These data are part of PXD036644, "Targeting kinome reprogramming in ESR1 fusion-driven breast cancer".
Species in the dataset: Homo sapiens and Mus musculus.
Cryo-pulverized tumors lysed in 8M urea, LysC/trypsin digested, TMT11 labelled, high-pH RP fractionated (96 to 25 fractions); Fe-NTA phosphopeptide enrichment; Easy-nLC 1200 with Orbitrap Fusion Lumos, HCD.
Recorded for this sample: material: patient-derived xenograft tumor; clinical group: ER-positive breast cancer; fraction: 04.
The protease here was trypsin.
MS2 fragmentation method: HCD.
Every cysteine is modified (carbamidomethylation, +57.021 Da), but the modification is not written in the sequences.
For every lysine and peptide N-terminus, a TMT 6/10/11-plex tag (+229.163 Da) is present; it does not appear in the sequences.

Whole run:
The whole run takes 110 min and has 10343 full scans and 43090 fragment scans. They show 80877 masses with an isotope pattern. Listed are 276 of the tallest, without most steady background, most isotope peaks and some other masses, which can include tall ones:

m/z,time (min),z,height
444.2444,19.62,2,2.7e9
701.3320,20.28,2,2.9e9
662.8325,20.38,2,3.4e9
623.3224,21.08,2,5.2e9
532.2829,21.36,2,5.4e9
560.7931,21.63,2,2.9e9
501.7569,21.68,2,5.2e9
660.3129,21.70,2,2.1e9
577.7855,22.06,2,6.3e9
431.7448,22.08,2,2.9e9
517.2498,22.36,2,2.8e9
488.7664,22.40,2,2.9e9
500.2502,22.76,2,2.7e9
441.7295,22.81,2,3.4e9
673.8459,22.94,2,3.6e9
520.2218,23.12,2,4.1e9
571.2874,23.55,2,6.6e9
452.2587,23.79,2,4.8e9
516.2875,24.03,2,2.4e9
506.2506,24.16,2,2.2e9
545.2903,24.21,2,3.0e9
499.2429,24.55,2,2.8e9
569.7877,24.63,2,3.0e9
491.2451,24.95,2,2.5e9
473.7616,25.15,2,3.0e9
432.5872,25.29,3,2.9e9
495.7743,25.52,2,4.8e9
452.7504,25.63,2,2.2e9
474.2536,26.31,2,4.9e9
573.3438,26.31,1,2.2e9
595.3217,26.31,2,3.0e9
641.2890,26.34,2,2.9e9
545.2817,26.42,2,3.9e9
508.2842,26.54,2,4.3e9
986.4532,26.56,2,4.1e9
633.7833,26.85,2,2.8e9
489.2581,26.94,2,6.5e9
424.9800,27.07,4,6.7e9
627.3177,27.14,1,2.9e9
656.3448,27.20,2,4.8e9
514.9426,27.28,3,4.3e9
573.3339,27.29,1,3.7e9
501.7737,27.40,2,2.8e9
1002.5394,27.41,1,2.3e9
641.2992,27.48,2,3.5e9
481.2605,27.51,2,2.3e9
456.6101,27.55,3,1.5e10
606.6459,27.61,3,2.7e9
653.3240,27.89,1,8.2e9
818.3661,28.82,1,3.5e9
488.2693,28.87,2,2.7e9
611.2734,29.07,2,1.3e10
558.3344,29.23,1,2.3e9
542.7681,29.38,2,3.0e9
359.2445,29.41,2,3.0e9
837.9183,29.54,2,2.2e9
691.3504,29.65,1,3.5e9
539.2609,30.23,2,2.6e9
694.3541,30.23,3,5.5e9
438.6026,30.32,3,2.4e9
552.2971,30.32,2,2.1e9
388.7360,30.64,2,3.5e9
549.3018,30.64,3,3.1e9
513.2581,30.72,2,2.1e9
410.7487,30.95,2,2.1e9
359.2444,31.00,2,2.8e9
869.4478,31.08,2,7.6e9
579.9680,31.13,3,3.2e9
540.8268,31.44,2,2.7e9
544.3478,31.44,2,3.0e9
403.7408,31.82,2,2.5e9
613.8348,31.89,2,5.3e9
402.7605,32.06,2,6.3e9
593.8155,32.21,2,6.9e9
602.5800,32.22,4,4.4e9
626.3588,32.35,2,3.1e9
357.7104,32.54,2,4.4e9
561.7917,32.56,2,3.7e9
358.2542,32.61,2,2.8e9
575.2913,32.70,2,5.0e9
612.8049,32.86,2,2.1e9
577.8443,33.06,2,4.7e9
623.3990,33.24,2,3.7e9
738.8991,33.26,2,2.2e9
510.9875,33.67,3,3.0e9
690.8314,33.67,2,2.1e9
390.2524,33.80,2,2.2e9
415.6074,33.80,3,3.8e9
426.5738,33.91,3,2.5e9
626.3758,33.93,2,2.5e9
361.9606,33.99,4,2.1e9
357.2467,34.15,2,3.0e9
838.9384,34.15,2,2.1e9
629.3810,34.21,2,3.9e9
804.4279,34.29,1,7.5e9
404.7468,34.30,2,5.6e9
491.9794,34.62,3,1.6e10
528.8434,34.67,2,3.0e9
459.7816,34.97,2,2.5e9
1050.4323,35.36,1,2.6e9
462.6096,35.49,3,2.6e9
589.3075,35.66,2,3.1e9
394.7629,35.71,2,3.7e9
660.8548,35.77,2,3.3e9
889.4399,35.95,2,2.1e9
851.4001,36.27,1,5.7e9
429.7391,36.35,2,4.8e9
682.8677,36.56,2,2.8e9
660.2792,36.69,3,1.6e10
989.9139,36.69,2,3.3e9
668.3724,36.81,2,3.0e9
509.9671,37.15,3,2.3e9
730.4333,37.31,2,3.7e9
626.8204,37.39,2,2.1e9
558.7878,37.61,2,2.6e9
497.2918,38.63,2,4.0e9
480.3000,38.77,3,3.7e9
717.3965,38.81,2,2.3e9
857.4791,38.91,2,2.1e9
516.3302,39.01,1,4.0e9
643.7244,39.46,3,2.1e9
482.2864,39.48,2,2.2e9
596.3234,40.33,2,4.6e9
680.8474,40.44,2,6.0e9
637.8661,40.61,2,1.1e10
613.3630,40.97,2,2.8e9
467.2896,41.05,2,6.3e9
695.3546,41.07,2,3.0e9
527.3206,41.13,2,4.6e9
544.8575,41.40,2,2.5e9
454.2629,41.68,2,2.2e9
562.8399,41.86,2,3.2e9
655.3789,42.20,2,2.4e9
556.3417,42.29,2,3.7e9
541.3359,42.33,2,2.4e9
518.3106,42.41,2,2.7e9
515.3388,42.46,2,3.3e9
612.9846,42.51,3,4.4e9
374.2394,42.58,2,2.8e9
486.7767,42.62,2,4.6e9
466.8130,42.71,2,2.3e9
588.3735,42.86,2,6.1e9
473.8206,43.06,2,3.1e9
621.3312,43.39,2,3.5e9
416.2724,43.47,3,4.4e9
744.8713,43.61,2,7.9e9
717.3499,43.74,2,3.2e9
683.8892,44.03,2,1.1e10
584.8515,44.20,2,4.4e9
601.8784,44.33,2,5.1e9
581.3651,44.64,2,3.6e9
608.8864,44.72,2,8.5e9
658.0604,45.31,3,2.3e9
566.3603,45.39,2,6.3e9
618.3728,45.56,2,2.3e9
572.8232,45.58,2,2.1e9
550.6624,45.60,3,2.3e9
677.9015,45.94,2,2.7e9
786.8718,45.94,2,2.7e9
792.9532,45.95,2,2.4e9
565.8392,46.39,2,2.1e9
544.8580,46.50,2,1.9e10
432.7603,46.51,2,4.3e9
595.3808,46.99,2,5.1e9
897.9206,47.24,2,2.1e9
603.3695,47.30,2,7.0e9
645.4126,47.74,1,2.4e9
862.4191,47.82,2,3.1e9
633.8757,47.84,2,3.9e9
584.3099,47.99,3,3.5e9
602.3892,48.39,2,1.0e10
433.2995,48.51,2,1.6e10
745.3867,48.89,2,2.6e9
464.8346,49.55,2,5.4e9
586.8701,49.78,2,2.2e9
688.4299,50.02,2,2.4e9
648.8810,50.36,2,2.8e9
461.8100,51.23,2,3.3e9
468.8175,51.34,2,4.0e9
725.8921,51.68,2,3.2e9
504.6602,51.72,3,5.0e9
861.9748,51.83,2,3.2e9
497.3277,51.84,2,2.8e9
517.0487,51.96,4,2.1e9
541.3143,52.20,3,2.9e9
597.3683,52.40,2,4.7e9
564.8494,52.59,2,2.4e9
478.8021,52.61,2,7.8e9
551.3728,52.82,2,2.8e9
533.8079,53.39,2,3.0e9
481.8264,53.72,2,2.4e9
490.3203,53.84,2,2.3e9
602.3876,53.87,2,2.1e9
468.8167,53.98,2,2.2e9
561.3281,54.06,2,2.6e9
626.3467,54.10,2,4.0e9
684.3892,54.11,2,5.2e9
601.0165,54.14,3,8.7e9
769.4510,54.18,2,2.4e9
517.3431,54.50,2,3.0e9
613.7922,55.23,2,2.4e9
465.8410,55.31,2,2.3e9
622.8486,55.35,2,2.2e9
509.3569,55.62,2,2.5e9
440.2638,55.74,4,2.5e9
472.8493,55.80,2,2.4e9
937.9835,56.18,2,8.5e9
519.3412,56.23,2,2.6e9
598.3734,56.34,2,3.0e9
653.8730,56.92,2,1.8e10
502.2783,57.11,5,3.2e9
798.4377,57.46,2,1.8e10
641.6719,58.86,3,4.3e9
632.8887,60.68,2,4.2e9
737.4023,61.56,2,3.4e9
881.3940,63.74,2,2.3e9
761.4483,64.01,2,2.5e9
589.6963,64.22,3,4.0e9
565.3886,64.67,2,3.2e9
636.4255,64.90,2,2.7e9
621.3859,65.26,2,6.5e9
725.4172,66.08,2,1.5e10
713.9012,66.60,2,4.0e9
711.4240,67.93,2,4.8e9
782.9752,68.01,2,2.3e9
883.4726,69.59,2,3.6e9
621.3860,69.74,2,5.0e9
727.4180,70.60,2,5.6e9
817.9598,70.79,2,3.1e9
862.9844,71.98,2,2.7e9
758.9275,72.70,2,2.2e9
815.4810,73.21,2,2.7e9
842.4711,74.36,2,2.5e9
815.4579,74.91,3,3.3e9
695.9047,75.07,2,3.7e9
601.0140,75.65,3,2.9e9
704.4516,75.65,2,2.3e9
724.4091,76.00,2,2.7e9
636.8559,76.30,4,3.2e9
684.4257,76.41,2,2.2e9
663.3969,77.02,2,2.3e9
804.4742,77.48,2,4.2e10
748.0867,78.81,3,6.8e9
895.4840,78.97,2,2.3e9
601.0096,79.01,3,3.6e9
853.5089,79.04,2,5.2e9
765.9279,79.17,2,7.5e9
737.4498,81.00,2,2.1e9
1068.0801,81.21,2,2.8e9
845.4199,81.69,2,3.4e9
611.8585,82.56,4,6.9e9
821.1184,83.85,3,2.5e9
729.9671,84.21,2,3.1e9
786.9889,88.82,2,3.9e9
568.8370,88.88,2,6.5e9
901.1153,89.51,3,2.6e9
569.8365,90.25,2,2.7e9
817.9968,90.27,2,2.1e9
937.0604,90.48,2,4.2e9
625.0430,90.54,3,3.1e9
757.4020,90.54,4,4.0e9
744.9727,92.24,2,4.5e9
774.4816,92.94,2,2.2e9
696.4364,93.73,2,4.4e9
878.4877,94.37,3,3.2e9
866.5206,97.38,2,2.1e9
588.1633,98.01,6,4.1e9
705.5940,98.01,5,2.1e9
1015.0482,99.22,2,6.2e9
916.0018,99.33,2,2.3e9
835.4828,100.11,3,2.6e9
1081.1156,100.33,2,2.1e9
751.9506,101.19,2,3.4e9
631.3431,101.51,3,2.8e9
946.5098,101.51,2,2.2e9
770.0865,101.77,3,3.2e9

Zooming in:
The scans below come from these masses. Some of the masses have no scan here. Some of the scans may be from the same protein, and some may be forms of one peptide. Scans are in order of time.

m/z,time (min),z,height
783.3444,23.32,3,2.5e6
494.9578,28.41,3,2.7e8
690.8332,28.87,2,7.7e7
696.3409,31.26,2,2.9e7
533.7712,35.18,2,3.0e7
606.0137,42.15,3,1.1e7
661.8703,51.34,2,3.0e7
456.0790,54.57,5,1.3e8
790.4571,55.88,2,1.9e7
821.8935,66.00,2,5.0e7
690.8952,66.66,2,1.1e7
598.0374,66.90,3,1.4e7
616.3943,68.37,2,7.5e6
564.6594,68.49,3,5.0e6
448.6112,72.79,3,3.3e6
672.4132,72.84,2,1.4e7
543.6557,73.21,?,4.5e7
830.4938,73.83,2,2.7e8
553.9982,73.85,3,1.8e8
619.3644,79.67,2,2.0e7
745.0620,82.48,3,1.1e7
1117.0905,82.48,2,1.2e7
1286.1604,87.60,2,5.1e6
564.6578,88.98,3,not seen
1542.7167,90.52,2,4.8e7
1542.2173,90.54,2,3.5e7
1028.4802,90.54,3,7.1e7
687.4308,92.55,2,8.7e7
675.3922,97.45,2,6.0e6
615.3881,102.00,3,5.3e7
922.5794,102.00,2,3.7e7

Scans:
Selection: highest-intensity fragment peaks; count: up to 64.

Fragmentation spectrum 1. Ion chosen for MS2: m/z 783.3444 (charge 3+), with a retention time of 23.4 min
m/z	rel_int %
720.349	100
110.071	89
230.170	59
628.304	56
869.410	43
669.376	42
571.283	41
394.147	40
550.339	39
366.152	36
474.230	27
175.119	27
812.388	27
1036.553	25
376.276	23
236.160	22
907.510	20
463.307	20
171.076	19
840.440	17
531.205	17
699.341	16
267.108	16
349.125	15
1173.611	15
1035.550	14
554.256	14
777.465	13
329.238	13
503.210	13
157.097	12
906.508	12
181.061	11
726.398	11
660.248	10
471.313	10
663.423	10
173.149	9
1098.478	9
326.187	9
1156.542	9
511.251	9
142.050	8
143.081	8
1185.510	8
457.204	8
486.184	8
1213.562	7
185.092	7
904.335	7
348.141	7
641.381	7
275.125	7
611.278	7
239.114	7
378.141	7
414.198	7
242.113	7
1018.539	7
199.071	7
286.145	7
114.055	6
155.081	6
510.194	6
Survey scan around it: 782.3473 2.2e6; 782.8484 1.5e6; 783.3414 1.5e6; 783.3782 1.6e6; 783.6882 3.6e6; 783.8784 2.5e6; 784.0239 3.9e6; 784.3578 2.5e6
Shortlist: not identified

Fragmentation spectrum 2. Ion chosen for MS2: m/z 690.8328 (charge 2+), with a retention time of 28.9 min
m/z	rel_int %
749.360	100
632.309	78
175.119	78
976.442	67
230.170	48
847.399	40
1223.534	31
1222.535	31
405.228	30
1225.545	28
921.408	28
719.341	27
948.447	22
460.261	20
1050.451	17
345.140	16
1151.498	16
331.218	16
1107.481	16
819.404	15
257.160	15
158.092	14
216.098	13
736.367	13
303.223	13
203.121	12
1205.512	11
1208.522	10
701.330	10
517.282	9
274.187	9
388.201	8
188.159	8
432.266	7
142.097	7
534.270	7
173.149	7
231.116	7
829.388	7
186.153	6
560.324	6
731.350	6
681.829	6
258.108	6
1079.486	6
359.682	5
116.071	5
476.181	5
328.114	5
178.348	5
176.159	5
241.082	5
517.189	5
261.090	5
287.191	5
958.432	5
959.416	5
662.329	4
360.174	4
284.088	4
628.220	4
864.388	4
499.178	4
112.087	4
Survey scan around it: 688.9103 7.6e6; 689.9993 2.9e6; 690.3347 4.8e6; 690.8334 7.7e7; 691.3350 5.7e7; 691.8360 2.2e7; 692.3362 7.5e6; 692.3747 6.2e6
Shortlist:
#1 TEGDSQEMVR [firm, 99%]
Fragment ions: 112.087 imm R-NH3, 158.092 y1-NH3, 175.119 y1, 203.121 internal MV-CO, 216.098 internal SQ, 230.170 tag ion, 231.116 internal MV, 257.160 y2-NH3, 258.108 internal QE, 261.090 internal EM, 274.187 y2, 303.223 a1, 331.218 b1, 345.140 internal SQE, 388.201 y3-NH3, 405.228 y3, 432.266 a2, 460.261 b2, 476.181 internal SQEM, 517.282 b3, 534.270 y4, 632.309 b4, 662.329 y5, 681.829 precursor-H2O++, 701.330 b5-H2O, 719.341 b5, 731.350 y6-H2O, 749.360 y6, 819.404 a6, 829.388 b6-H2O, 847.399 b6, 864.388 y7, 921.408 y8, 948.447 a7, 958.432 b7-H2O, 959.416 b7-NH3, 976.442 b7, 1050.451 y9, 1079.486 a8, 1107.481 b8

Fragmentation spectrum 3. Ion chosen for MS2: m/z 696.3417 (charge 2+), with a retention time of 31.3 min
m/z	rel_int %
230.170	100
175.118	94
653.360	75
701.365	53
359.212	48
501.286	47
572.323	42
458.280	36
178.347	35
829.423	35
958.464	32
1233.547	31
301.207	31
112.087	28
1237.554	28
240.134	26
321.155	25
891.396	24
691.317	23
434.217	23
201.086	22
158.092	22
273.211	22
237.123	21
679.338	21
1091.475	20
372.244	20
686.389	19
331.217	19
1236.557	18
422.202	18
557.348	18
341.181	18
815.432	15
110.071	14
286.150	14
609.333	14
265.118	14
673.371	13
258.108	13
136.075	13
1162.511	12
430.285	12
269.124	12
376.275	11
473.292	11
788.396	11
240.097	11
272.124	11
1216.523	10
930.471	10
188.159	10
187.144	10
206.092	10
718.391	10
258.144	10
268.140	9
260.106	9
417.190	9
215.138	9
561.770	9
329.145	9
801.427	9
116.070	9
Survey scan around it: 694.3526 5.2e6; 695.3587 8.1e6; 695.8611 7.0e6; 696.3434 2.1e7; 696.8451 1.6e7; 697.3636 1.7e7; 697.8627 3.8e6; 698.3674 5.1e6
Shortlist:
#1 AAEAEQEMQR [firm, 99%]
Fragment ions: 112.087 imm R-NH3, 158.092 y1-NH3, 175.118 y1, 230.170 tag ion, 272.124 internal AEA, 273.211 a1, 286.150 y2-NH3, 301.207 b1, 329.145 internal AEQ, 372.244 b2, 417.190 y3-NH3, 434.217 y3, 473.292 a3, 501.286 b3, 572.323 b4, 673.371 a5, 691.317 y5, 701.365 b5, 801.427 a6, 829.423 b6, 891.396 y7, 930.471 a7, 958.464 b7, 1091.475 y9

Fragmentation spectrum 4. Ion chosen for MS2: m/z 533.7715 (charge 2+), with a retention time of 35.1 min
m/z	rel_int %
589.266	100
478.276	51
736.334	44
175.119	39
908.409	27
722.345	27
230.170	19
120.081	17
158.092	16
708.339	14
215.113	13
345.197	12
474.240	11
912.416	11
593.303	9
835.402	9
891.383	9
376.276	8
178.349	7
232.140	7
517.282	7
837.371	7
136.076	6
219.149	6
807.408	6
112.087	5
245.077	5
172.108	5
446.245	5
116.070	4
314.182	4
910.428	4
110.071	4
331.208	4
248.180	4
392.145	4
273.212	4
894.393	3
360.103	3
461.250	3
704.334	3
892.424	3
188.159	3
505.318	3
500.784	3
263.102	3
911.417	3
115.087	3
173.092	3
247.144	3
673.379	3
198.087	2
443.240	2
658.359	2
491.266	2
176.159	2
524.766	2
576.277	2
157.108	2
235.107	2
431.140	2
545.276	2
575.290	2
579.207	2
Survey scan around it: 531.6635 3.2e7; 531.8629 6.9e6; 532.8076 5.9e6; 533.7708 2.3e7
Shortlist:
#1 DEDFVGR [firm, 99%]
Fragment ions: 112.087 imm R-NH3, 120.081 imm F, 157.108 y1-H2O, 158.092 y1-NH3, 175.119 y1, 215.113 y2-NH3, 219.149 internal FV-CO, 230.170 tag ion, 232.140 y2, 235.107 internal DF-CO, 245.077 internal ED, 247.144 internal FV, 263.102 internal DF, 314.182 y3-NH3, 331.208 y3, 345.197 b1, 392.145 internal EDF, 446.245 a2, 461.250 y4-NH3, 474.240 b2, 478.276 y4, 524.766 precursor-H2O++, 575.290 y5-H2O, 576.277 y5-NH3, 589.266 b3, 593.303 y5, 704.334 y6-H2O, 708.339 a4, 722.345 y6, 736.334 b4, 807.408 a5, 835.402 b5, 892.424 b6

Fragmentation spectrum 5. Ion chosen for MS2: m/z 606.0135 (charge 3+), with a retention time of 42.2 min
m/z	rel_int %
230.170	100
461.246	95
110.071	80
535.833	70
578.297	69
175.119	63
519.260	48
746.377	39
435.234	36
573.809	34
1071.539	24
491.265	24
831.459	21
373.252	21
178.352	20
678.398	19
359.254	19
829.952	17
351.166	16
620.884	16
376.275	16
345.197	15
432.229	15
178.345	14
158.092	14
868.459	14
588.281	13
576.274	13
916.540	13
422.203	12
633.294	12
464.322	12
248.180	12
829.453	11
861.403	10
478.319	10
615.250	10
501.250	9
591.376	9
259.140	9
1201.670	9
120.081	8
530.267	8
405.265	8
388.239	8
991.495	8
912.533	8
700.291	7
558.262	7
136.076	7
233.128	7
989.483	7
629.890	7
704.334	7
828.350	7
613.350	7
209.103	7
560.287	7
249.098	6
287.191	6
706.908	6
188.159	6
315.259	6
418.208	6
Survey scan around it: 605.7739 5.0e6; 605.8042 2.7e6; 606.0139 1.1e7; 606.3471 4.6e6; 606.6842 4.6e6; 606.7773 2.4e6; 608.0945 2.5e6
Shortlist:
#1 GTKPIDLGN[+0.9840]GQTR [firm, 99%]
Fragment ions: 158.092 y1-NH3, 175.119 y1, 230.170 tag ion, 259.140 y2-NH3, 287.191 b1, 373.252 b3++, 388.239 b2, 422.203 y8-H2O++, 461.246 y4, 478.319 b5++, 535.833 b6++, 558.262 y5-H2O, 576.274 y5, 620.884 b8++, 633.294 y6, 678.398 b9++, 706.908 b10++, 746.377 y7, 861.403 y8, 1071.539 y10

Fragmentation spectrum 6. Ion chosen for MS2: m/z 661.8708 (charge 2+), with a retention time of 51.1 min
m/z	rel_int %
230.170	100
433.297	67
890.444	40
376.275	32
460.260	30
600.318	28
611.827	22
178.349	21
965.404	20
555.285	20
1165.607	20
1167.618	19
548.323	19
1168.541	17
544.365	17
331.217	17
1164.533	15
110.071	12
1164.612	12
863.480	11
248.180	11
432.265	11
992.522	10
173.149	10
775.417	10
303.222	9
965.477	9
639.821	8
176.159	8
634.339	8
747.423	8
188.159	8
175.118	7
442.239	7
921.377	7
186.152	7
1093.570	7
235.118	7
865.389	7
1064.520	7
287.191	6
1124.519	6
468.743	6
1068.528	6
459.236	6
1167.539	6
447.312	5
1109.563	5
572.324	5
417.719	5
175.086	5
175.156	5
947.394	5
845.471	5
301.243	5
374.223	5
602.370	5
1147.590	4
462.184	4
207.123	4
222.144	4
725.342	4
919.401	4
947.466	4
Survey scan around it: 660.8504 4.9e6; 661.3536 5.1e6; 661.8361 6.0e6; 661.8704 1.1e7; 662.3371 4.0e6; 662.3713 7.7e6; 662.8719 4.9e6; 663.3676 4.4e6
Shortlist: unidentified

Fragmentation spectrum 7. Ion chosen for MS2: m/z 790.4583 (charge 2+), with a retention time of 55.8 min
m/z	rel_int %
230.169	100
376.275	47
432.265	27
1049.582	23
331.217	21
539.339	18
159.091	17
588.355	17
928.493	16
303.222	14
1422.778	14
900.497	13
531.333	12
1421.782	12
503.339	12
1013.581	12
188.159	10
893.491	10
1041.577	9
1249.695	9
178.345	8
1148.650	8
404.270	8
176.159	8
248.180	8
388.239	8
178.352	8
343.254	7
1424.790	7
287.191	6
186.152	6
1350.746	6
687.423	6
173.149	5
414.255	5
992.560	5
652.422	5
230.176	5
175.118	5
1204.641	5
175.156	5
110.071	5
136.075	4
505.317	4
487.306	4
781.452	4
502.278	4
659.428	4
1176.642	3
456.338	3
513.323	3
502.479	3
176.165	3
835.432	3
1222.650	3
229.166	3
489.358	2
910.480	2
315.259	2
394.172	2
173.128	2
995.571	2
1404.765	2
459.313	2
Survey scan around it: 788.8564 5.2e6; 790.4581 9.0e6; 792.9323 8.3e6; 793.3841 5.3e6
Shortlist:
#1 TTVGVD[-18.0106]GSLYK [fair, 75%]
#2 TTVGVDGS[-18.0106]LYK [speculative, 15%]
Fragment ions for the first candidate: 136.075 imm Y, 230.169 tag ion, 303.222 a1, 331.217 b1, 376.275 y1, 404.270 a2, 414.255 b2-H2O, 432.265 b2, 503.339 a3, 513.323 b3-H2O, 531.333 b3, 539.339 y2, 588.355 b4, 652.422 y3, 659.428 a5, 687.423 b5, 781.452 precursor-H2O++, 893.491 y6, 900.497 a8, 910.480 b8-H2O, 928.493 b8, 992.560 y7, 1013.581 a9, 1041.577 b9, 1049.582 y8, 1148.650 y9, 1176.642 a10, 1204.641 b10, 1249.695 y10

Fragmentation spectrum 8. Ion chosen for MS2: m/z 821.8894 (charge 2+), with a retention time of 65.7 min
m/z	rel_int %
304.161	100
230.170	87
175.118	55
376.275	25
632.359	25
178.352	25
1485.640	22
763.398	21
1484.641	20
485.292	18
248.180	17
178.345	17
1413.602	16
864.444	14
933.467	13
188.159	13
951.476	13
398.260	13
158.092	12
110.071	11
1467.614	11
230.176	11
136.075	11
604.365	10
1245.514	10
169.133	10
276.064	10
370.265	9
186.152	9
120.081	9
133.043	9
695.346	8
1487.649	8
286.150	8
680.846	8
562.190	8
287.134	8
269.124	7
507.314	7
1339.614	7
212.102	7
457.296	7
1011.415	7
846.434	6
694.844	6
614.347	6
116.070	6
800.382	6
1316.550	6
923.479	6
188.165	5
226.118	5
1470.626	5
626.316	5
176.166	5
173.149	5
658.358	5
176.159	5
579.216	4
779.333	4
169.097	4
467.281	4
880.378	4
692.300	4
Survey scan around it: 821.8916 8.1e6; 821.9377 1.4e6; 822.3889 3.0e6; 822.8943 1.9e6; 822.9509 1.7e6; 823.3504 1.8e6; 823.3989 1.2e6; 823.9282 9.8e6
Shortlist:
#1 PASFMTSICDER [firm, 99%]
Fragment ions: 120.081 imm F, 133.043 imm C(cam), 158.092 y1-NH3, 175.118 y1, 230.170 tag ion, 276.064 internal CD, 286.150 y2-H2O, 287.134 y2-NH3, 304.161 y2, 370.265 a2, 398.260 b2, 457.296 a3, 467.281 b3-H2O, 485.292 b3, 562.190 y4-NH3, 579.216 y4, 604.365 a4, 614.347 b4-H2O, 632.359 b4, 692.300 y5, 763.398 b5, 779.333 y6, 846.434 b6-H2O, 864.444 b6, 880.378 y7, 923.479 a7, 933.467 b7-H2O, 951.476 b7, 1011.415 y8, 1245.514 y10, 1316.550 y11, 1339.614 b10

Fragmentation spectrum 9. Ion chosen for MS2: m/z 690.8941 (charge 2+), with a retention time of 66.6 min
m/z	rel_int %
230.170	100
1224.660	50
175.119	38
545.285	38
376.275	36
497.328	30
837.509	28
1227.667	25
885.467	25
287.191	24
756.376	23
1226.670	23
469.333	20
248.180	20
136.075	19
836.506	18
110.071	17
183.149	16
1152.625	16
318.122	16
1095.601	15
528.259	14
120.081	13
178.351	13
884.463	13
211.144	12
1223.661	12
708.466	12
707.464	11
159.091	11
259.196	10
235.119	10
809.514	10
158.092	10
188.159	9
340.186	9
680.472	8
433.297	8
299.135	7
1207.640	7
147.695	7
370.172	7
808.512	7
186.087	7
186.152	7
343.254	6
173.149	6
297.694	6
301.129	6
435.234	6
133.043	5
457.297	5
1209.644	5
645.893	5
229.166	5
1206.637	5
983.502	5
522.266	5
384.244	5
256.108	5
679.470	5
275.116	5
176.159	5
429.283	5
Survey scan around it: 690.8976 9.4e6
Shortlist:
#1 GPLPLEPICR [firm, 99%]
Fragment ions: 133.043 imm C(cam), 158.092 y1-NH3, 175.119 y1, 230.170 tag ion, 259.196 a1, 287.191 b1, 318.122 y2-NH3, 340.186 internal PLE, 384.244 b2, 469.333 a3, 497.328 b3, 528.259 y4-NH3, 545.285 y4, 679.470 a5, 707.464 b5, 808.512 a6, 836.506 b6, 884.463 y7

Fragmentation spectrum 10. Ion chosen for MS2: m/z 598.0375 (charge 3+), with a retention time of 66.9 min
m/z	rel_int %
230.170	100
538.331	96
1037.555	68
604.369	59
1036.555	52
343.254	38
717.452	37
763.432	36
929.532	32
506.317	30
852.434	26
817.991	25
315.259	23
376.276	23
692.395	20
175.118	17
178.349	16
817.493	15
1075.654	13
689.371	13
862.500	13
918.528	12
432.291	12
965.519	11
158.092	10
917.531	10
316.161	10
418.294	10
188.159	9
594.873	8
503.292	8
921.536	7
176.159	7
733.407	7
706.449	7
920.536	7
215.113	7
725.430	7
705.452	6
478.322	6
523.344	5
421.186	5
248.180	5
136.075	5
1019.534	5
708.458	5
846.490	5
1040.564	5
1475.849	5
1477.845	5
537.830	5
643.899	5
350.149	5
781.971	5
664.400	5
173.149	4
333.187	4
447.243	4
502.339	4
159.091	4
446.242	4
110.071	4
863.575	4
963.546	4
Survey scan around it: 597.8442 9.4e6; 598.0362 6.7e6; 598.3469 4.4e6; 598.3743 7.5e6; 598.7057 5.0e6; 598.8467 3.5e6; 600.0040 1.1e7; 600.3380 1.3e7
Shortlist:
#1 LYKPDIPMK [firm, 99%]
Fragment ions: 136.075 imm Y, 230.170 tag ion, 315.259 a1, 343.254 b1, 376.276 y1, 432.291 b3++, 478.322 a2, 506.317 b2, 538.331 b5++, 594.873 b6++, 604.369 y3, 643.899 y7++, 717.452 y4, 725.430 y8++, 733.407 internal YKPD, 863.575 b3, 929.532 y6, 1075.654 b5
Likely interfering peptide: LYWAVTGR/2 at m/z 597.84, with 175.118 y1, 333.187 y3, 503.292 y5, 689.371 y6, 692.395 b3, 763.432 b4, 852.434 y7, 862.500 b5, 963.546 b6

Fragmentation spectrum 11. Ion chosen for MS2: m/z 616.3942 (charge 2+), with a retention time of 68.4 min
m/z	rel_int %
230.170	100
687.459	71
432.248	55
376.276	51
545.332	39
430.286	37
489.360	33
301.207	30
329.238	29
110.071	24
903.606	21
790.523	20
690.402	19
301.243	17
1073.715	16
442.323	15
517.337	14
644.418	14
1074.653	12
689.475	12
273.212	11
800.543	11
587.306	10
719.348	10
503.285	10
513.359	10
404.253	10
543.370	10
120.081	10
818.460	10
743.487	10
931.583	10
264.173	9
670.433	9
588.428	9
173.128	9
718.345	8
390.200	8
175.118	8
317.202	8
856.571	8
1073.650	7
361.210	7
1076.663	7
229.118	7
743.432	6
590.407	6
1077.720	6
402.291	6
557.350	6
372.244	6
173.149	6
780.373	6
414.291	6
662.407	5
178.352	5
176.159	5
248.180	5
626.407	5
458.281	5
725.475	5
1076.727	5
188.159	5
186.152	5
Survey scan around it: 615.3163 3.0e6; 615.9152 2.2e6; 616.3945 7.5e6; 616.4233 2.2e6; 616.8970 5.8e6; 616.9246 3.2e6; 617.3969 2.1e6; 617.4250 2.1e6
Shortlist:
#1 AMLPTLK [firm, 99%]
Fragment ions: 230.170 tag ion, 273.212 a1, 301.207 b1, 376.276 y1, 404.253 a2, 432.248 b2, 489.360 y2, 517.337 a3, 545.332 b3, 590.407 y3, 670.433 y4-NH3, 687.459 y4, 743.432 b5, 800.543 y5, 931.583 y6

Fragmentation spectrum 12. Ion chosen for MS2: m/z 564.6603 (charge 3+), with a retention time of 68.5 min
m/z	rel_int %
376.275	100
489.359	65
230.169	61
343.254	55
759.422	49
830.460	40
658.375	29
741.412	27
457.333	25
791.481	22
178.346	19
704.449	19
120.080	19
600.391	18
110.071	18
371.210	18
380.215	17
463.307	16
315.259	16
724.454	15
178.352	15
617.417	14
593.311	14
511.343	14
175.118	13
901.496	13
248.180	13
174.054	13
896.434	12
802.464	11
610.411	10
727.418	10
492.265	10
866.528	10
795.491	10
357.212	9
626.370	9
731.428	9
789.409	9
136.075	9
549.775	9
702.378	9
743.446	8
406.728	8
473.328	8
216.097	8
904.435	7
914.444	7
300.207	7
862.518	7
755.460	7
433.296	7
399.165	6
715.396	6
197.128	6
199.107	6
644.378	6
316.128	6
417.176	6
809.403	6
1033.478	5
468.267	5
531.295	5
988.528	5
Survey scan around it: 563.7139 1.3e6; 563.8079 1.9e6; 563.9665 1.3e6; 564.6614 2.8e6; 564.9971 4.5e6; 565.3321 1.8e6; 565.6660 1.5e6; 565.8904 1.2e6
Shortlist:
#1 IPW[+31.9898]TAASSQLK [good, 90%]
Fragment ions: 216.097 internal SQ, 230.169 tag ion, 315.259 a1, 316.128 internal PW[+31.9898], 343.254 b1, 376.275 y1, 399.165 internal PW[+31.9898]T-H2O, 417.176 internal PW[+31.9898]T, 489.359 y2, 600.391 y3-NH3, 617.417 y3, 658.375 b3, 704.449 y4, 731.428 a4, 741.412 b4-H2O, 759.422 b4, 791.481 y5, 802.464 a5, 830.460 b5, 862.518 y6, 901.496 b6, 988.528 b7

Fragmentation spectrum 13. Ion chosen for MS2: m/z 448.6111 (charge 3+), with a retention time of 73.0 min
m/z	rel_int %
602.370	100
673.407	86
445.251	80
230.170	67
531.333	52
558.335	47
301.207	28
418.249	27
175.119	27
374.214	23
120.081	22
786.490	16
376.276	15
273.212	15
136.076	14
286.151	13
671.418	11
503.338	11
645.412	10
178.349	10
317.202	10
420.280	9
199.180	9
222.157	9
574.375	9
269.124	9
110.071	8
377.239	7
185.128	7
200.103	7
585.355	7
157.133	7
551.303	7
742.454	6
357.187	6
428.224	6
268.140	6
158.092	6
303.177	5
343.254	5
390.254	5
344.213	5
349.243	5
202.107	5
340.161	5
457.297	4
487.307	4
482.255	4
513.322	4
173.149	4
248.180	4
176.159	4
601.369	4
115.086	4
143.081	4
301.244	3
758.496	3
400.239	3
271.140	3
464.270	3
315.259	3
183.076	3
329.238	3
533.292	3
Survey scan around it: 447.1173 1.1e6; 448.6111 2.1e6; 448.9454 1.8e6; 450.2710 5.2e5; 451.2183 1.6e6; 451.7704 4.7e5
Shortlist:
#1 STLAALIAAQR [firm, 99%]
Fragment ions: 115.086 internal AA-CO, 143.081 internal AA, 157.133 internal LA-CO, 158.092 y1-NH3, 175.119 y1, 185.128 internal LA, 200.103 internal AQ, 230.170 tag ion, 271.140 internal AAQ, 286.151 y2-NH3, 303.177 y2, 317.202 b1, 357.187 y3-NH3, 374.214 y3, 390.254 a2, 400.239 b2-H2O, 418.249 b2, 428.224 y4-NH3, 445.251 y4, 503.338 a3, 513.322 b3-H2O, 531.333 b3, 558.335 y5, 574.375 a4, 602.370 b4, 645.412 a5, 671.418 y6, 673.407 b5, 742.454 y7, 758.496 a6, 786.490 b6

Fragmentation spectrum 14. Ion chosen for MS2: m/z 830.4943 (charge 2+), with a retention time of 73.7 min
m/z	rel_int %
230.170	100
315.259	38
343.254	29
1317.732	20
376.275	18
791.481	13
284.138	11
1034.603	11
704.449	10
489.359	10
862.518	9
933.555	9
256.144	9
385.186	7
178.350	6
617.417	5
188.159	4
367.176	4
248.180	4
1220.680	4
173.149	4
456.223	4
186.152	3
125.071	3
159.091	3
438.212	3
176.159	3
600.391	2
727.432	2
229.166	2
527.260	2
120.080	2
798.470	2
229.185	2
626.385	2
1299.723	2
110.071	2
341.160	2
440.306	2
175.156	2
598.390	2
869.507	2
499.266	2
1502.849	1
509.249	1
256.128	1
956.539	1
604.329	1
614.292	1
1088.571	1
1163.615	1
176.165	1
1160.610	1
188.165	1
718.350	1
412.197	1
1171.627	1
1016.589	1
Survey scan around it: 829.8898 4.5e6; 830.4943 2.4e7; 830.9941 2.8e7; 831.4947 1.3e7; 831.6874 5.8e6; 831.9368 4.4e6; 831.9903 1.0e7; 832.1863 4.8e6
Against scan 12, this peptide measures about 31.99 Da lighter. Recurring here: scan 12's b1, y1, y2, y3, y4, y5 and y6. Shifted by that mass: scan 12's b3 to 626.385, b4 to 727.432, b5 to 798.470, b6 to 869.507, b7 to 956.539.
Shortlist:
#1 IPWTAASSQLK [firm, 99%]
Fragment ions: 159.091 imm W, 230.170 tag ion, 256.144 internal PW-CO, 284.138 internal PW, 315.259 a1, 343.254 b1, 367.176 internal PWT-H2O, 376.275 y1, 385.186 internal PWT, 440.306 b2, 456.223 internal PWTA, 489.359 y2, 527.260 internal PWTAA, 598.390 a3, 600.391 y3-NH3, 614.292 internal PWTAAS, 617.417 y3, 626.385 b3, 704.449 y4, 727.432 b4, 791.481 y5, 798.470 b5, 862.518 y6, 869.507 b6, 933.555 y7, 956.539 b7, 1016.589 y8-H2O, 1034.603 y8, 1171.627 b9, 1220.680 y9, 1299.723 y10-H2O, 1317.732 y10

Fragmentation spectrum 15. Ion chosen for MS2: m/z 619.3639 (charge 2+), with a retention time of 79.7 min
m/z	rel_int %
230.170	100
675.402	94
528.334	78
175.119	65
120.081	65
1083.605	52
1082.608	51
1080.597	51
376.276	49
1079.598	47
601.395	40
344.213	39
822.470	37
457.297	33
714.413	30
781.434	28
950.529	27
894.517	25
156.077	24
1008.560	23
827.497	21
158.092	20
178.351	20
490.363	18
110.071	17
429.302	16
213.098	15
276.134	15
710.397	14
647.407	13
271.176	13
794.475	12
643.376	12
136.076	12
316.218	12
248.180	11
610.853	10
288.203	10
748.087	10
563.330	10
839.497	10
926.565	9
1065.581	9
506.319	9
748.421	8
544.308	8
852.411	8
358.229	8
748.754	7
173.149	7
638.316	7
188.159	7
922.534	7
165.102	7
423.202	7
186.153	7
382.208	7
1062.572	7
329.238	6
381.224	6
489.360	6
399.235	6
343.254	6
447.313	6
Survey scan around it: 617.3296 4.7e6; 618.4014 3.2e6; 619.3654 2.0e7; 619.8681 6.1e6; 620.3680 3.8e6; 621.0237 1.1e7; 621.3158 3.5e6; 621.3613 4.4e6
Shortlist:
#1 NLAFFQLR [firm, 99%]
Fragment ions: 120.081 imm F, 158.092 y1-NH3, 175.119 y1, 230.170 tag ion, 271.176 y2-NH3, 276.134 internal FQ, 288.203 y2, 316.218 a1, 344.213 b1, 399.235 y3-NH3, 423.202 internal FFQ, 429.302 a2, 457.297 b2, 528.334 b3, 563.330 y4, 610.853 precursor-NH3++, 647.407 a4, 675.402 b4, 710.397 y5, 781.434 y6, 794.475 a5, 822.470 b5, 894.517 y7, 922.534 a6, 950.529 b6

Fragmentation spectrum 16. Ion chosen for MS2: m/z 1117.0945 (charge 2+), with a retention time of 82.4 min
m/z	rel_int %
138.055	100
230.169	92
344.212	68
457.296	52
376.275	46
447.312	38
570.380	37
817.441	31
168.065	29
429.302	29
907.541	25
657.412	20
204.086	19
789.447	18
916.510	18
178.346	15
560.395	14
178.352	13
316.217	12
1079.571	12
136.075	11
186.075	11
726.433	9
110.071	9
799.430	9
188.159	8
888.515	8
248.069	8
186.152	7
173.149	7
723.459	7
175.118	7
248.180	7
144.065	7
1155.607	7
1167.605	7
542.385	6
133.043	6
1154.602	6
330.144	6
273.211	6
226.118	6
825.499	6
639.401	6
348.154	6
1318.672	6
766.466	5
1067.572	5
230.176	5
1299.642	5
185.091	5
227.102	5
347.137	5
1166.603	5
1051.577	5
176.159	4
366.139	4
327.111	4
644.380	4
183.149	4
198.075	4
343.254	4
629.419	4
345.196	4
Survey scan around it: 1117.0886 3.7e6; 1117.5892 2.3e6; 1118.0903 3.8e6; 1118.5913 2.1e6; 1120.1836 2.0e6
Shortlist:
#1 NLLSCVYSCPSYIAK [firm, 99%]
Fragment ions: 133.043 imm C(cam), 136.075 imm Y, 185.091 internal PS, 230.169 tag ion, 248.069 internal SC, 316.217 a1, 330.144 internal PSY-H2O, 344.212 b1, 347.137 internal SCV, 348.154 internal PSY, 376.275 y1, 429.302 a2, 447.312 y2, 457.296 b2, 542.385 a3, 560.395 y3, 570.380 b3, 629.419 a4, 639.401 b4-H2O, 657.412 b4, 723.459 y4, 789.447 a5, 799.430 b5-H2O, 817.441 b5, 888.515 a6, 907.541 y6, 916.510 b6, 1051.577 a7, 1067.572 y7, 1079.571 b7, 1154.602 y8, 1155.607 y8 13C, 1166.603 b8

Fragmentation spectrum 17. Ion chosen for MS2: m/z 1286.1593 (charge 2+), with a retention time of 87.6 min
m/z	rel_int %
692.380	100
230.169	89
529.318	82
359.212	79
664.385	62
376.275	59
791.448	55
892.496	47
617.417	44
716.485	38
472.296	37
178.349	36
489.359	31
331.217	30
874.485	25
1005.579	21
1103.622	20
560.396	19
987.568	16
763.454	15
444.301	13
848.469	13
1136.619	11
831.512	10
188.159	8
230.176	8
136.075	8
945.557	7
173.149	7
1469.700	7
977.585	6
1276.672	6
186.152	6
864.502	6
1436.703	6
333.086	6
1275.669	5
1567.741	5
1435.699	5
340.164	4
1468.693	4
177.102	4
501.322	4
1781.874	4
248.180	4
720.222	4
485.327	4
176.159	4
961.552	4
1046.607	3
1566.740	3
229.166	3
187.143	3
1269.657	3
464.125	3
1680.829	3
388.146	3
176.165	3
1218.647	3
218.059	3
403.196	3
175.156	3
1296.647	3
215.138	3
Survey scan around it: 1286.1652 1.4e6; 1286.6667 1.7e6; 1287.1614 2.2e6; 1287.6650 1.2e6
Shortlist:
#1 ELGYVTLMCGDGTNDVGALK [firm, 99%]
Fragment ions: 136.075 imm Y, 187.143 internal TL-CO, 215.138 internal TL, 218.059 internal CG, 230.169 tag ion, 331.217 a1, 333.086 internal CGD, 359.212 b1, 376.275 y1, 388.146 internal DGTN, 444.301 a2, 464.125 internal MCGD, 472.296 b2, 489.359 y2, 501.322 a3, 529.318 b3, 560.396 y3, 617.417 y4, 664.385 a4, 692.380 b4, 716.485 y5, 763.454 a5, 791.448 b5, 831.512 y6, 864.502 a6, 874.485 b6-H2O, 892.496 b6, 945.557 y7, 977.585 a7, 987.568 b7-H2O, 1005.579 b7, 1046.607 y8, 1103.622 y9, 1136.619 b8, 1218.647 y10, 1275.669 y11, 1276.672 y11 13C, 1296.647 b9, 1435.699 y12, 1436.703 y12 13C, 1468.693 b11, 1469.700 b11 13C, 1566.740 y13, 1567.741 y13 13C

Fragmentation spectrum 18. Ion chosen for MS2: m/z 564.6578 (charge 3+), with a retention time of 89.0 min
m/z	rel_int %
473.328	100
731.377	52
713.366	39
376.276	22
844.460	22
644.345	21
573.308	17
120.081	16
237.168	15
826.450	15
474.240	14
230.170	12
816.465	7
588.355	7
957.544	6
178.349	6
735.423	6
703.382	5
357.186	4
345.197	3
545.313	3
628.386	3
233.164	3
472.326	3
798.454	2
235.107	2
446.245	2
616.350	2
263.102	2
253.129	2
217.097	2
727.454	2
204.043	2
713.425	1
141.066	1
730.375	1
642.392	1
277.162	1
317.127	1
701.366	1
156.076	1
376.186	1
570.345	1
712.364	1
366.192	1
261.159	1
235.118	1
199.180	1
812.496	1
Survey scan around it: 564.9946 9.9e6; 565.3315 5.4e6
Shortlist:
#1 DEVASLLFDPK [firm, 99%]
Fragment ions: 120.081 imm F, 230.170 tag ion, 233.164 internal LF-CO, 235.107 internal FD-CO, 237.168 y2++, 261.159 internal LF, 263.102 internal FD, 345.197 b1, 376.186 internal LFD, 376.276 y1, 446.245 a2, 473.328 y2, 474.240 b2, 545.313 a3, 570.345 y3-H2O, 573.308 b3, 588.355 y3, 616.350 a4, 644.345 b4, 703.382 a5, 713.366 b5-H2O, 731.377 b5, 735.423 y4, 816.465 a6, 826.450 b6-H2O, 844.460 b6, 957.544 b7

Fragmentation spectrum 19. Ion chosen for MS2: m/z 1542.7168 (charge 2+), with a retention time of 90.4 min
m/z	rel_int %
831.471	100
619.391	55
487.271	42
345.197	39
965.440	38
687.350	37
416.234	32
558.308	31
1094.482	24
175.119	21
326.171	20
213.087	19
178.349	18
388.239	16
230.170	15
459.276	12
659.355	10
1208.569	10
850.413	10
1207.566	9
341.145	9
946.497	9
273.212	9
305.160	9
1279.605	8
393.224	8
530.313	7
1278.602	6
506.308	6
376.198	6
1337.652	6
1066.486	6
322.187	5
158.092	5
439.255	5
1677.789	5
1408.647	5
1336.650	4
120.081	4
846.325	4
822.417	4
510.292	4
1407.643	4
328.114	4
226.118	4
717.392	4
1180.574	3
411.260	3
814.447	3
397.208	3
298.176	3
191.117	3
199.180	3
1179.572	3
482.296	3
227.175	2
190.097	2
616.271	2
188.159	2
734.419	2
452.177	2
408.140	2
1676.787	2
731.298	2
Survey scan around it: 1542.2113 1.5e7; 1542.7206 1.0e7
Shortlist:
#1 DAAAEYDELAEPQDFQDDPDIIAFR isolated at M+1 [firm, 98%]
Fragment ions: 120.081 imm F, 158.092 y1-NH3, 175.119 y1, 199.180 internal II-CO, 213.087 internal DP, 226.118 internal PQ, 227.175 internal II, 230.170 tag ion, 305.160 y2-NH3, 322.187 y2, 326.171 internal PDI, 328.114 internal DDP, 341.145 internal PQD, 345.197 b1, 376.198 y3-NH3, 388.239 a2, 393.224 y3, 408.140 internal EYD, 416.234 b2, 439.255 internal PDII, 459.276 a3, 487.271 b3, 506.308 y4, 510.292 internal PDIIA, 530.313 a4, 558.308 b4, 616.271 internal PQDFQ, 619.391 y5, 659.355 a5, 687.350 b5, 717.392 y6-NH3, 731.298 internal PQDFQD, 734.419 y6, 814.447 y7-NH3, 822.417 a6, 831.471 y7, 850.413 b6, 946.497 y8, 965.440 b7, 1066.486 a8, 1094.482 b8, 1179.572 a9, 1180.574 a9 13C, 1207.566 b9, 1208.569 b9 13C, 1278.602 b10, 1279.605 b10 13C, 1336.650 y11, 1337.652 y11 13C, 1407.643 b11, 1408.647 b11 13C, 1676.787 y14, 1677.789 y14 13C

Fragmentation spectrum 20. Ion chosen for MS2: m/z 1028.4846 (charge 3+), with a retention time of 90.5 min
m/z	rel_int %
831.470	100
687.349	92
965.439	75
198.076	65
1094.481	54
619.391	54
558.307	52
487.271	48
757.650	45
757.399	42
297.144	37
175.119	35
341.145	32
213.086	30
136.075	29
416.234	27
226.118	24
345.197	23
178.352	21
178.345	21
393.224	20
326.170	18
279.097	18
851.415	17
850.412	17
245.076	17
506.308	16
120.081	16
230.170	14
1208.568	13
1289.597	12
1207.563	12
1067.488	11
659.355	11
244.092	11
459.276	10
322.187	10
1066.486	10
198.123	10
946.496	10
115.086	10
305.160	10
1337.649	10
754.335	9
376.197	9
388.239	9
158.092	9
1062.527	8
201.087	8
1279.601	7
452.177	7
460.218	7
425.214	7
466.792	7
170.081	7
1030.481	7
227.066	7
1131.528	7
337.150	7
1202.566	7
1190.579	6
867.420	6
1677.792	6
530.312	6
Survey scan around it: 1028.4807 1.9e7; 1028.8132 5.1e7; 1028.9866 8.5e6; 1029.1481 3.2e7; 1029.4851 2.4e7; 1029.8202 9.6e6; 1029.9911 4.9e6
Shortlist:
#1 DAAAEYDELAEPQDFQDDPDIIAFR [firm, 99%]
Fragment ions: 120.081 imm F, 136.075 imm Y, 158.092 y1-NH3, 175.119 y1, 198.123 internal PQ-CO, 201.087 internal AE, 213.086 internal DP, 226.118 internal PQ, 227.066 internal DE-H2O, 230.170 tag ion, 244.092 internal QD, 245.076 internal DE, 279.097 internal YD, 305.160 y2-NH3, 322.187 y2, 326.170 internal PDI, 341.145 internal PQD, 345.197 b1, 376.197 y3-NH3, 388.239 a2, 393.224 y3, 416.234 b2, 459.276 a3, 487.271 b3, 506.308 y4, 530.312 a4, 558.307 b4, 619.391 y5, 659.355 a5, 687.349 b5, 831.470 y7, 850.412 b6, 851.415 b6 13C, 946.496 y8, 965.439 b7, 1066.486 a8, 1067.488 a8 13C, 1094.481 b8, 1207.563 b9, 1208.568 b9 13C

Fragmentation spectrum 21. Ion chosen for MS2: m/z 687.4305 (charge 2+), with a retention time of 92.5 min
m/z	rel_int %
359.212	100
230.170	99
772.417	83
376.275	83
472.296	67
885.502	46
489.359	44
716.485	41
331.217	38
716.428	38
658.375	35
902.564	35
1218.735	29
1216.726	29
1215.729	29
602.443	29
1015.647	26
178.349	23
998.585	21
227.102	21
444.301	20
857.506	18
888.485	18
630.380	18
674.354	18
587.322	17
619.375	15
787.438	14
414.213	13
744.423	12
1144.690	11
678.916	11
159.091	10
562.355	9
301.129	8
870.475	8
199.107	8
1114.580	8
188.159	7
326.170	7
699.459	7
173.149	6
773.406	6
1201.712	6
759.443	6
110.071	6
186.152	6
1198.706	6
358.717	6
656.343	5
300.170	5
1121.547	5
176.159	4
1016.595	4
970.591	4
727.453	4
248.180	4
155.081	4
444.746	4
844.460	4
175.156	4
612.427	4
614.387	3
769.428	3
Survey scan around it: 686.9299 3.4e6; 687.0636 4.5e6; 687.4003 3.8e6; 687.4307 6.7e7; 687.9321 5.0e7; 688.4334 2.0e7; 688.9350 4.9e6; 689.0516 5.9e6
Shortlist:
#1 ELWNLLK [firm, 99%]
Fragment ions: 159.091 imm W, 230.170 tag ion, 300.170 internal LW, 301.129 internal WN, 331.217 a1, 359.212 b1, 376.275 y1, 414.213 internal LWN, 444.301 a2, 472.296 b2, 489.359 y2, 602.443 y3, 630.380 a3, 658.375 b3, 678.916 precursor-NH3++, 699.459 y4-NH3, 716.485 y4, 744.423 a4, 772.417 b4, 857.506 a5, 885.502 b5, 902.564 y5, 970.591 a6, 998.585 b6, 1015.647 y6

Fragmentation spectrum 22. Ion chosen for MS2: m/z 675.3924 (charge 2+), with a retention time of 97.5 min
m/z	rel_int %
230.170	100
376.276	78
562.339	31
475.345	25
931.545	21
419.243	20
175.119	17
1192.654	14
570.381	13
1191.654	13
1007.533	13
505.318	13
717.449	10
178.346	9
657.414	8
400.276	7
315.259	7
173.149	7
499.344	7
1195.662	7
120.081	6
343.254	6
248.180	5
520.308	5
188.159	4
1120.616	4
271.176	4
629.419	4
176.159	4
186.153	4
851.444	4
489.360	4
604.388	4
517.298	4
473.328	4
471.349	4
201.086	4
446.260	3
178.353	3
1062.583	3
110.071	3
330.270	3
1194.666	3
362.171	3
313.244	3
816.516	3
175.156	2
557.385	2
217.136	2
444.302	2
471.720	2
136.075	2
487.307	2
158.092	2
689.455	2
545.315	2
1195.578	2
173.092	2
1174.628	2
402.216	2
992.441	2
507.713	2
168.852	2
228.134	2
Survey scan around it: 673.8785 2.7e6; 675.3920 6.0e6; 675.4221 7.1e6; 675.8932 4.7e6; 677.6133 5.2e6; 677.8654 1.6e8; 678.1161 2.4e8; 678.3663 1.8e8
Shortlist:
#1 IGVAFVDMLR [firm, 99%]
Fragment ions: 120.081 imm F, 158.092 y1-NH3, 175.119 y1, 228.134 internal GVA, 230.170 tag ion, 271.176 y2-NH3, 315.259 a1, 343.254 b1, 362.171 internal FVD, 400.276 b2, 402.216 y3-NH3, 419.243 y3, 471.349 a3, 499.344 b3, 570.381 b4, 689.455 a5, 717.449 b5, 816.516 b6, 851.444 y7, 931.545 b7, 1007.533 y9, 1062.583 b8

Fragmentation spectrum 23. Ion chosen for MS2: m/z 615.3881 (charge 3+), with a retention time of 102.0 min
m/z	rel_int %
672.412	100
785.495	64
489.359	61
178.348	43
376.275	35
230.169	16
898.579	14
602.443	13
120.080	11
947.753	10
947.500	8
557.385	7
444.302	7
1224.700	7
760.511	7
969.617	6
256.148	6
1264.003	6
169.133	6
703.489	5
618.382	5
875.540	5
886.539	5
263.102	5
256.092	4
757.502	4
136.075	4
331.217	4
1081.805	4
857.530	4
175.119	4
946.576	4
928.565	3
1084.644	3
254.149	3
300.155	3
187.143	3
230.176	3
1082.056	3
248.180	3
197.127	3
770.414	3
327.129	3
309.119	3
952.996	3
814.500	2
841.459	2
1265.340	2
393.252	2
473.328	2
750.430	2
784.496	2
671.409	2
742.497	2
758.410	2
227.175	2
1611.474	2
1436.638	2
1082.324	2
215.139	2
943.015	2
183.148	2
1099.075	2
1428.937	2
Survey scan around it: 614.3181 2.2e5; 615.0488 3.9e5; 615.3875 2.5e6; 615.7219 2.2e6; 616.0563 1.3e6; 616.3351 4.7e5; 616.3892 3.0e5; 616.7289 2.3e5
Shortlist:
#1 TLLDILADGTILK [firm, 99%]
Fragment ions: 187.143 internal TI-CO, 197.127 internal TI-H2O, 215.139 internal TI, 227.175 internal LL, 230.169 tag ion, 300.155 internal LAD, 331.217 b1, 376.275 y1, 444.302 b2, 489.359 y2, 557.385 b3, 602.443 y3, 672.412 b4, 703.489 y4, 742.497 y5-H2O, 757.502 a5, 760.511 y5, 785.495 b5, 857.530 y6-H2O, 875.540 y6, 898.579 b6, 928.565 y7-H2O, 946.576 y7, 969.617 b7, 1084.644 b8, 1224.700 b10-H2O

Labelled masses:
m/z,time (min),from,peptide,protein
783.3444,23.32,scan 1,unlabelled,-
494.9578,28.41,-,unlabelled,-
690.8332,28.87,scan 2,TEGDSQEMVR,IKBKB
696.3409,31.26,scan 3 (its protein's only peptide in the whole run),AAEAEQEMQR,NF2 (rests on one peptide)
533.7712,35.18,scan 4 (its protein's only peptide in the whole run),DEDFVGR,NDFIP1 (rests on one peptide)
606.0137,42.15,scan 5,GTKPIDLGN[+0.9840]GQTR,FAH
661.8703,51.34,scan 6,unlabelled,-
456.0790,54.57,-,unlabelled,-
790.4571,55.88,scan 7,TTVGVD[-18.0106]GSLYK (site uncertain),HK1
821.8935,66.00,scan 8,PASFMTSICDER,ACLY
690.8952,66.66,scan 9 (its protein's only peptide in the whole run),GPLPLEPICR,IGSF9 (rests on one peptide)
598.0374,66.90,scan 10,LYKPDIPMK,Diaph2
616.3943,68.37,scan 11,AMLPTLK,Diaph2
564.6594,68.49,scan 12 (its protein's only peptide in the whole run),IPW[+31.9898]TAASSQLK,SLIRP (rests on one peptide)
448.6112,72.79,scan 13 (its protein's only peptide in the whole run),STLAALIAAQR,RAVER2 (rests on one peptide)
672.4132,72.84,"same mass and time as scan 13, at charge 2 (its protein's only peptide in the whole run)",STLAALIAAQR,RAVER2 (rests on one peptide)
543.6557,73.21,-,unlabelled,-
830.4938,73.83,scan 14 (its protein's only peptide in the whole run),IPWTAASSQLK,SLIRP (rests on one peptide)
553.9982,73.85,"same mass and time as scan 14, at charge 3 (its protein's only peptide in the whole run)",IPWTAASSQLK,SLIRP (rests on one peptide)
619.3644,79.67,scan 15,NLAFFQLR,IKBKB
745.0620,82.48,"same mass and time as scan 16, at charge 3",NLLSCVYSCPSYIAK,HEATR1
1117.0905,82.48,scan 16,NLLSCVYSCPSYIAK,HEATR1
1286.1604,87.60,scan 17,ELGYVTLMCGDGTNDVGALK,ATP13A1
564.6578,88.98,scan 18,DEVASLLFDPK,HEATR1
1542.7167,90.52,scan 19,DAAAEYDELAEPQDFQDDPDIIAFR isolated at M+1,DCTN4
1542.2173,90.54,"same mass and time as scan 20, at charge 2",DAAAEYDELAEPQDFQDDPDIIAFR,DCTN4
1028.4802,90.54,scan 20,DAAAEYDELAEPQDFQDDPDIIAFR,DCTN4
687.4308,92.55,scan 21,ELWNLLK,IKBKB
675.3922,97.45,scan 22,IGVAFVDMLR,ACLY
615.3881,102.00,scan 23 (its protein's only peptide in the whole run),TLLDILADGTILK,EXD2 (rests on one peptide)
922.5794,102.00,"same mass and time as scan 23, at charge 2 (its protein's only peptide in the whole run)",TLLDILADGTILK,EXD2 (rests on one peptide)

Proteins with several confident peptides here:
- Scans 2, 15 and 21: 3 peptides of Inhibitor of nuclear factor kappa-B kinase subunit beta (IKBKB, O14920, Homo sapiens). These scans cover residues 420-427, 583-592 and 653-659 of its 756 residues.
- Scans 8 and 22: 2 peptides of ATP-citrate synthase (ACLY, P53396, Homo sapiens). These scans cover residues 837-848 and 1029-1038 of its 1101 residues.
- Scans 10 and 11: 2 peptides of Protein diaphanous homolog 2 (Diaph2, O70566, Mus musculus). These scans cover residues 359-365 and 628-636 of its 1098 residues.
- Scans 16 and 18: 2 peptides of HEAT repeat-containing protein 1 (HEATR1, Q9H583, Homo sapiens). These scans cover residues 24-34 and 1002-1016 of its 2144 residues.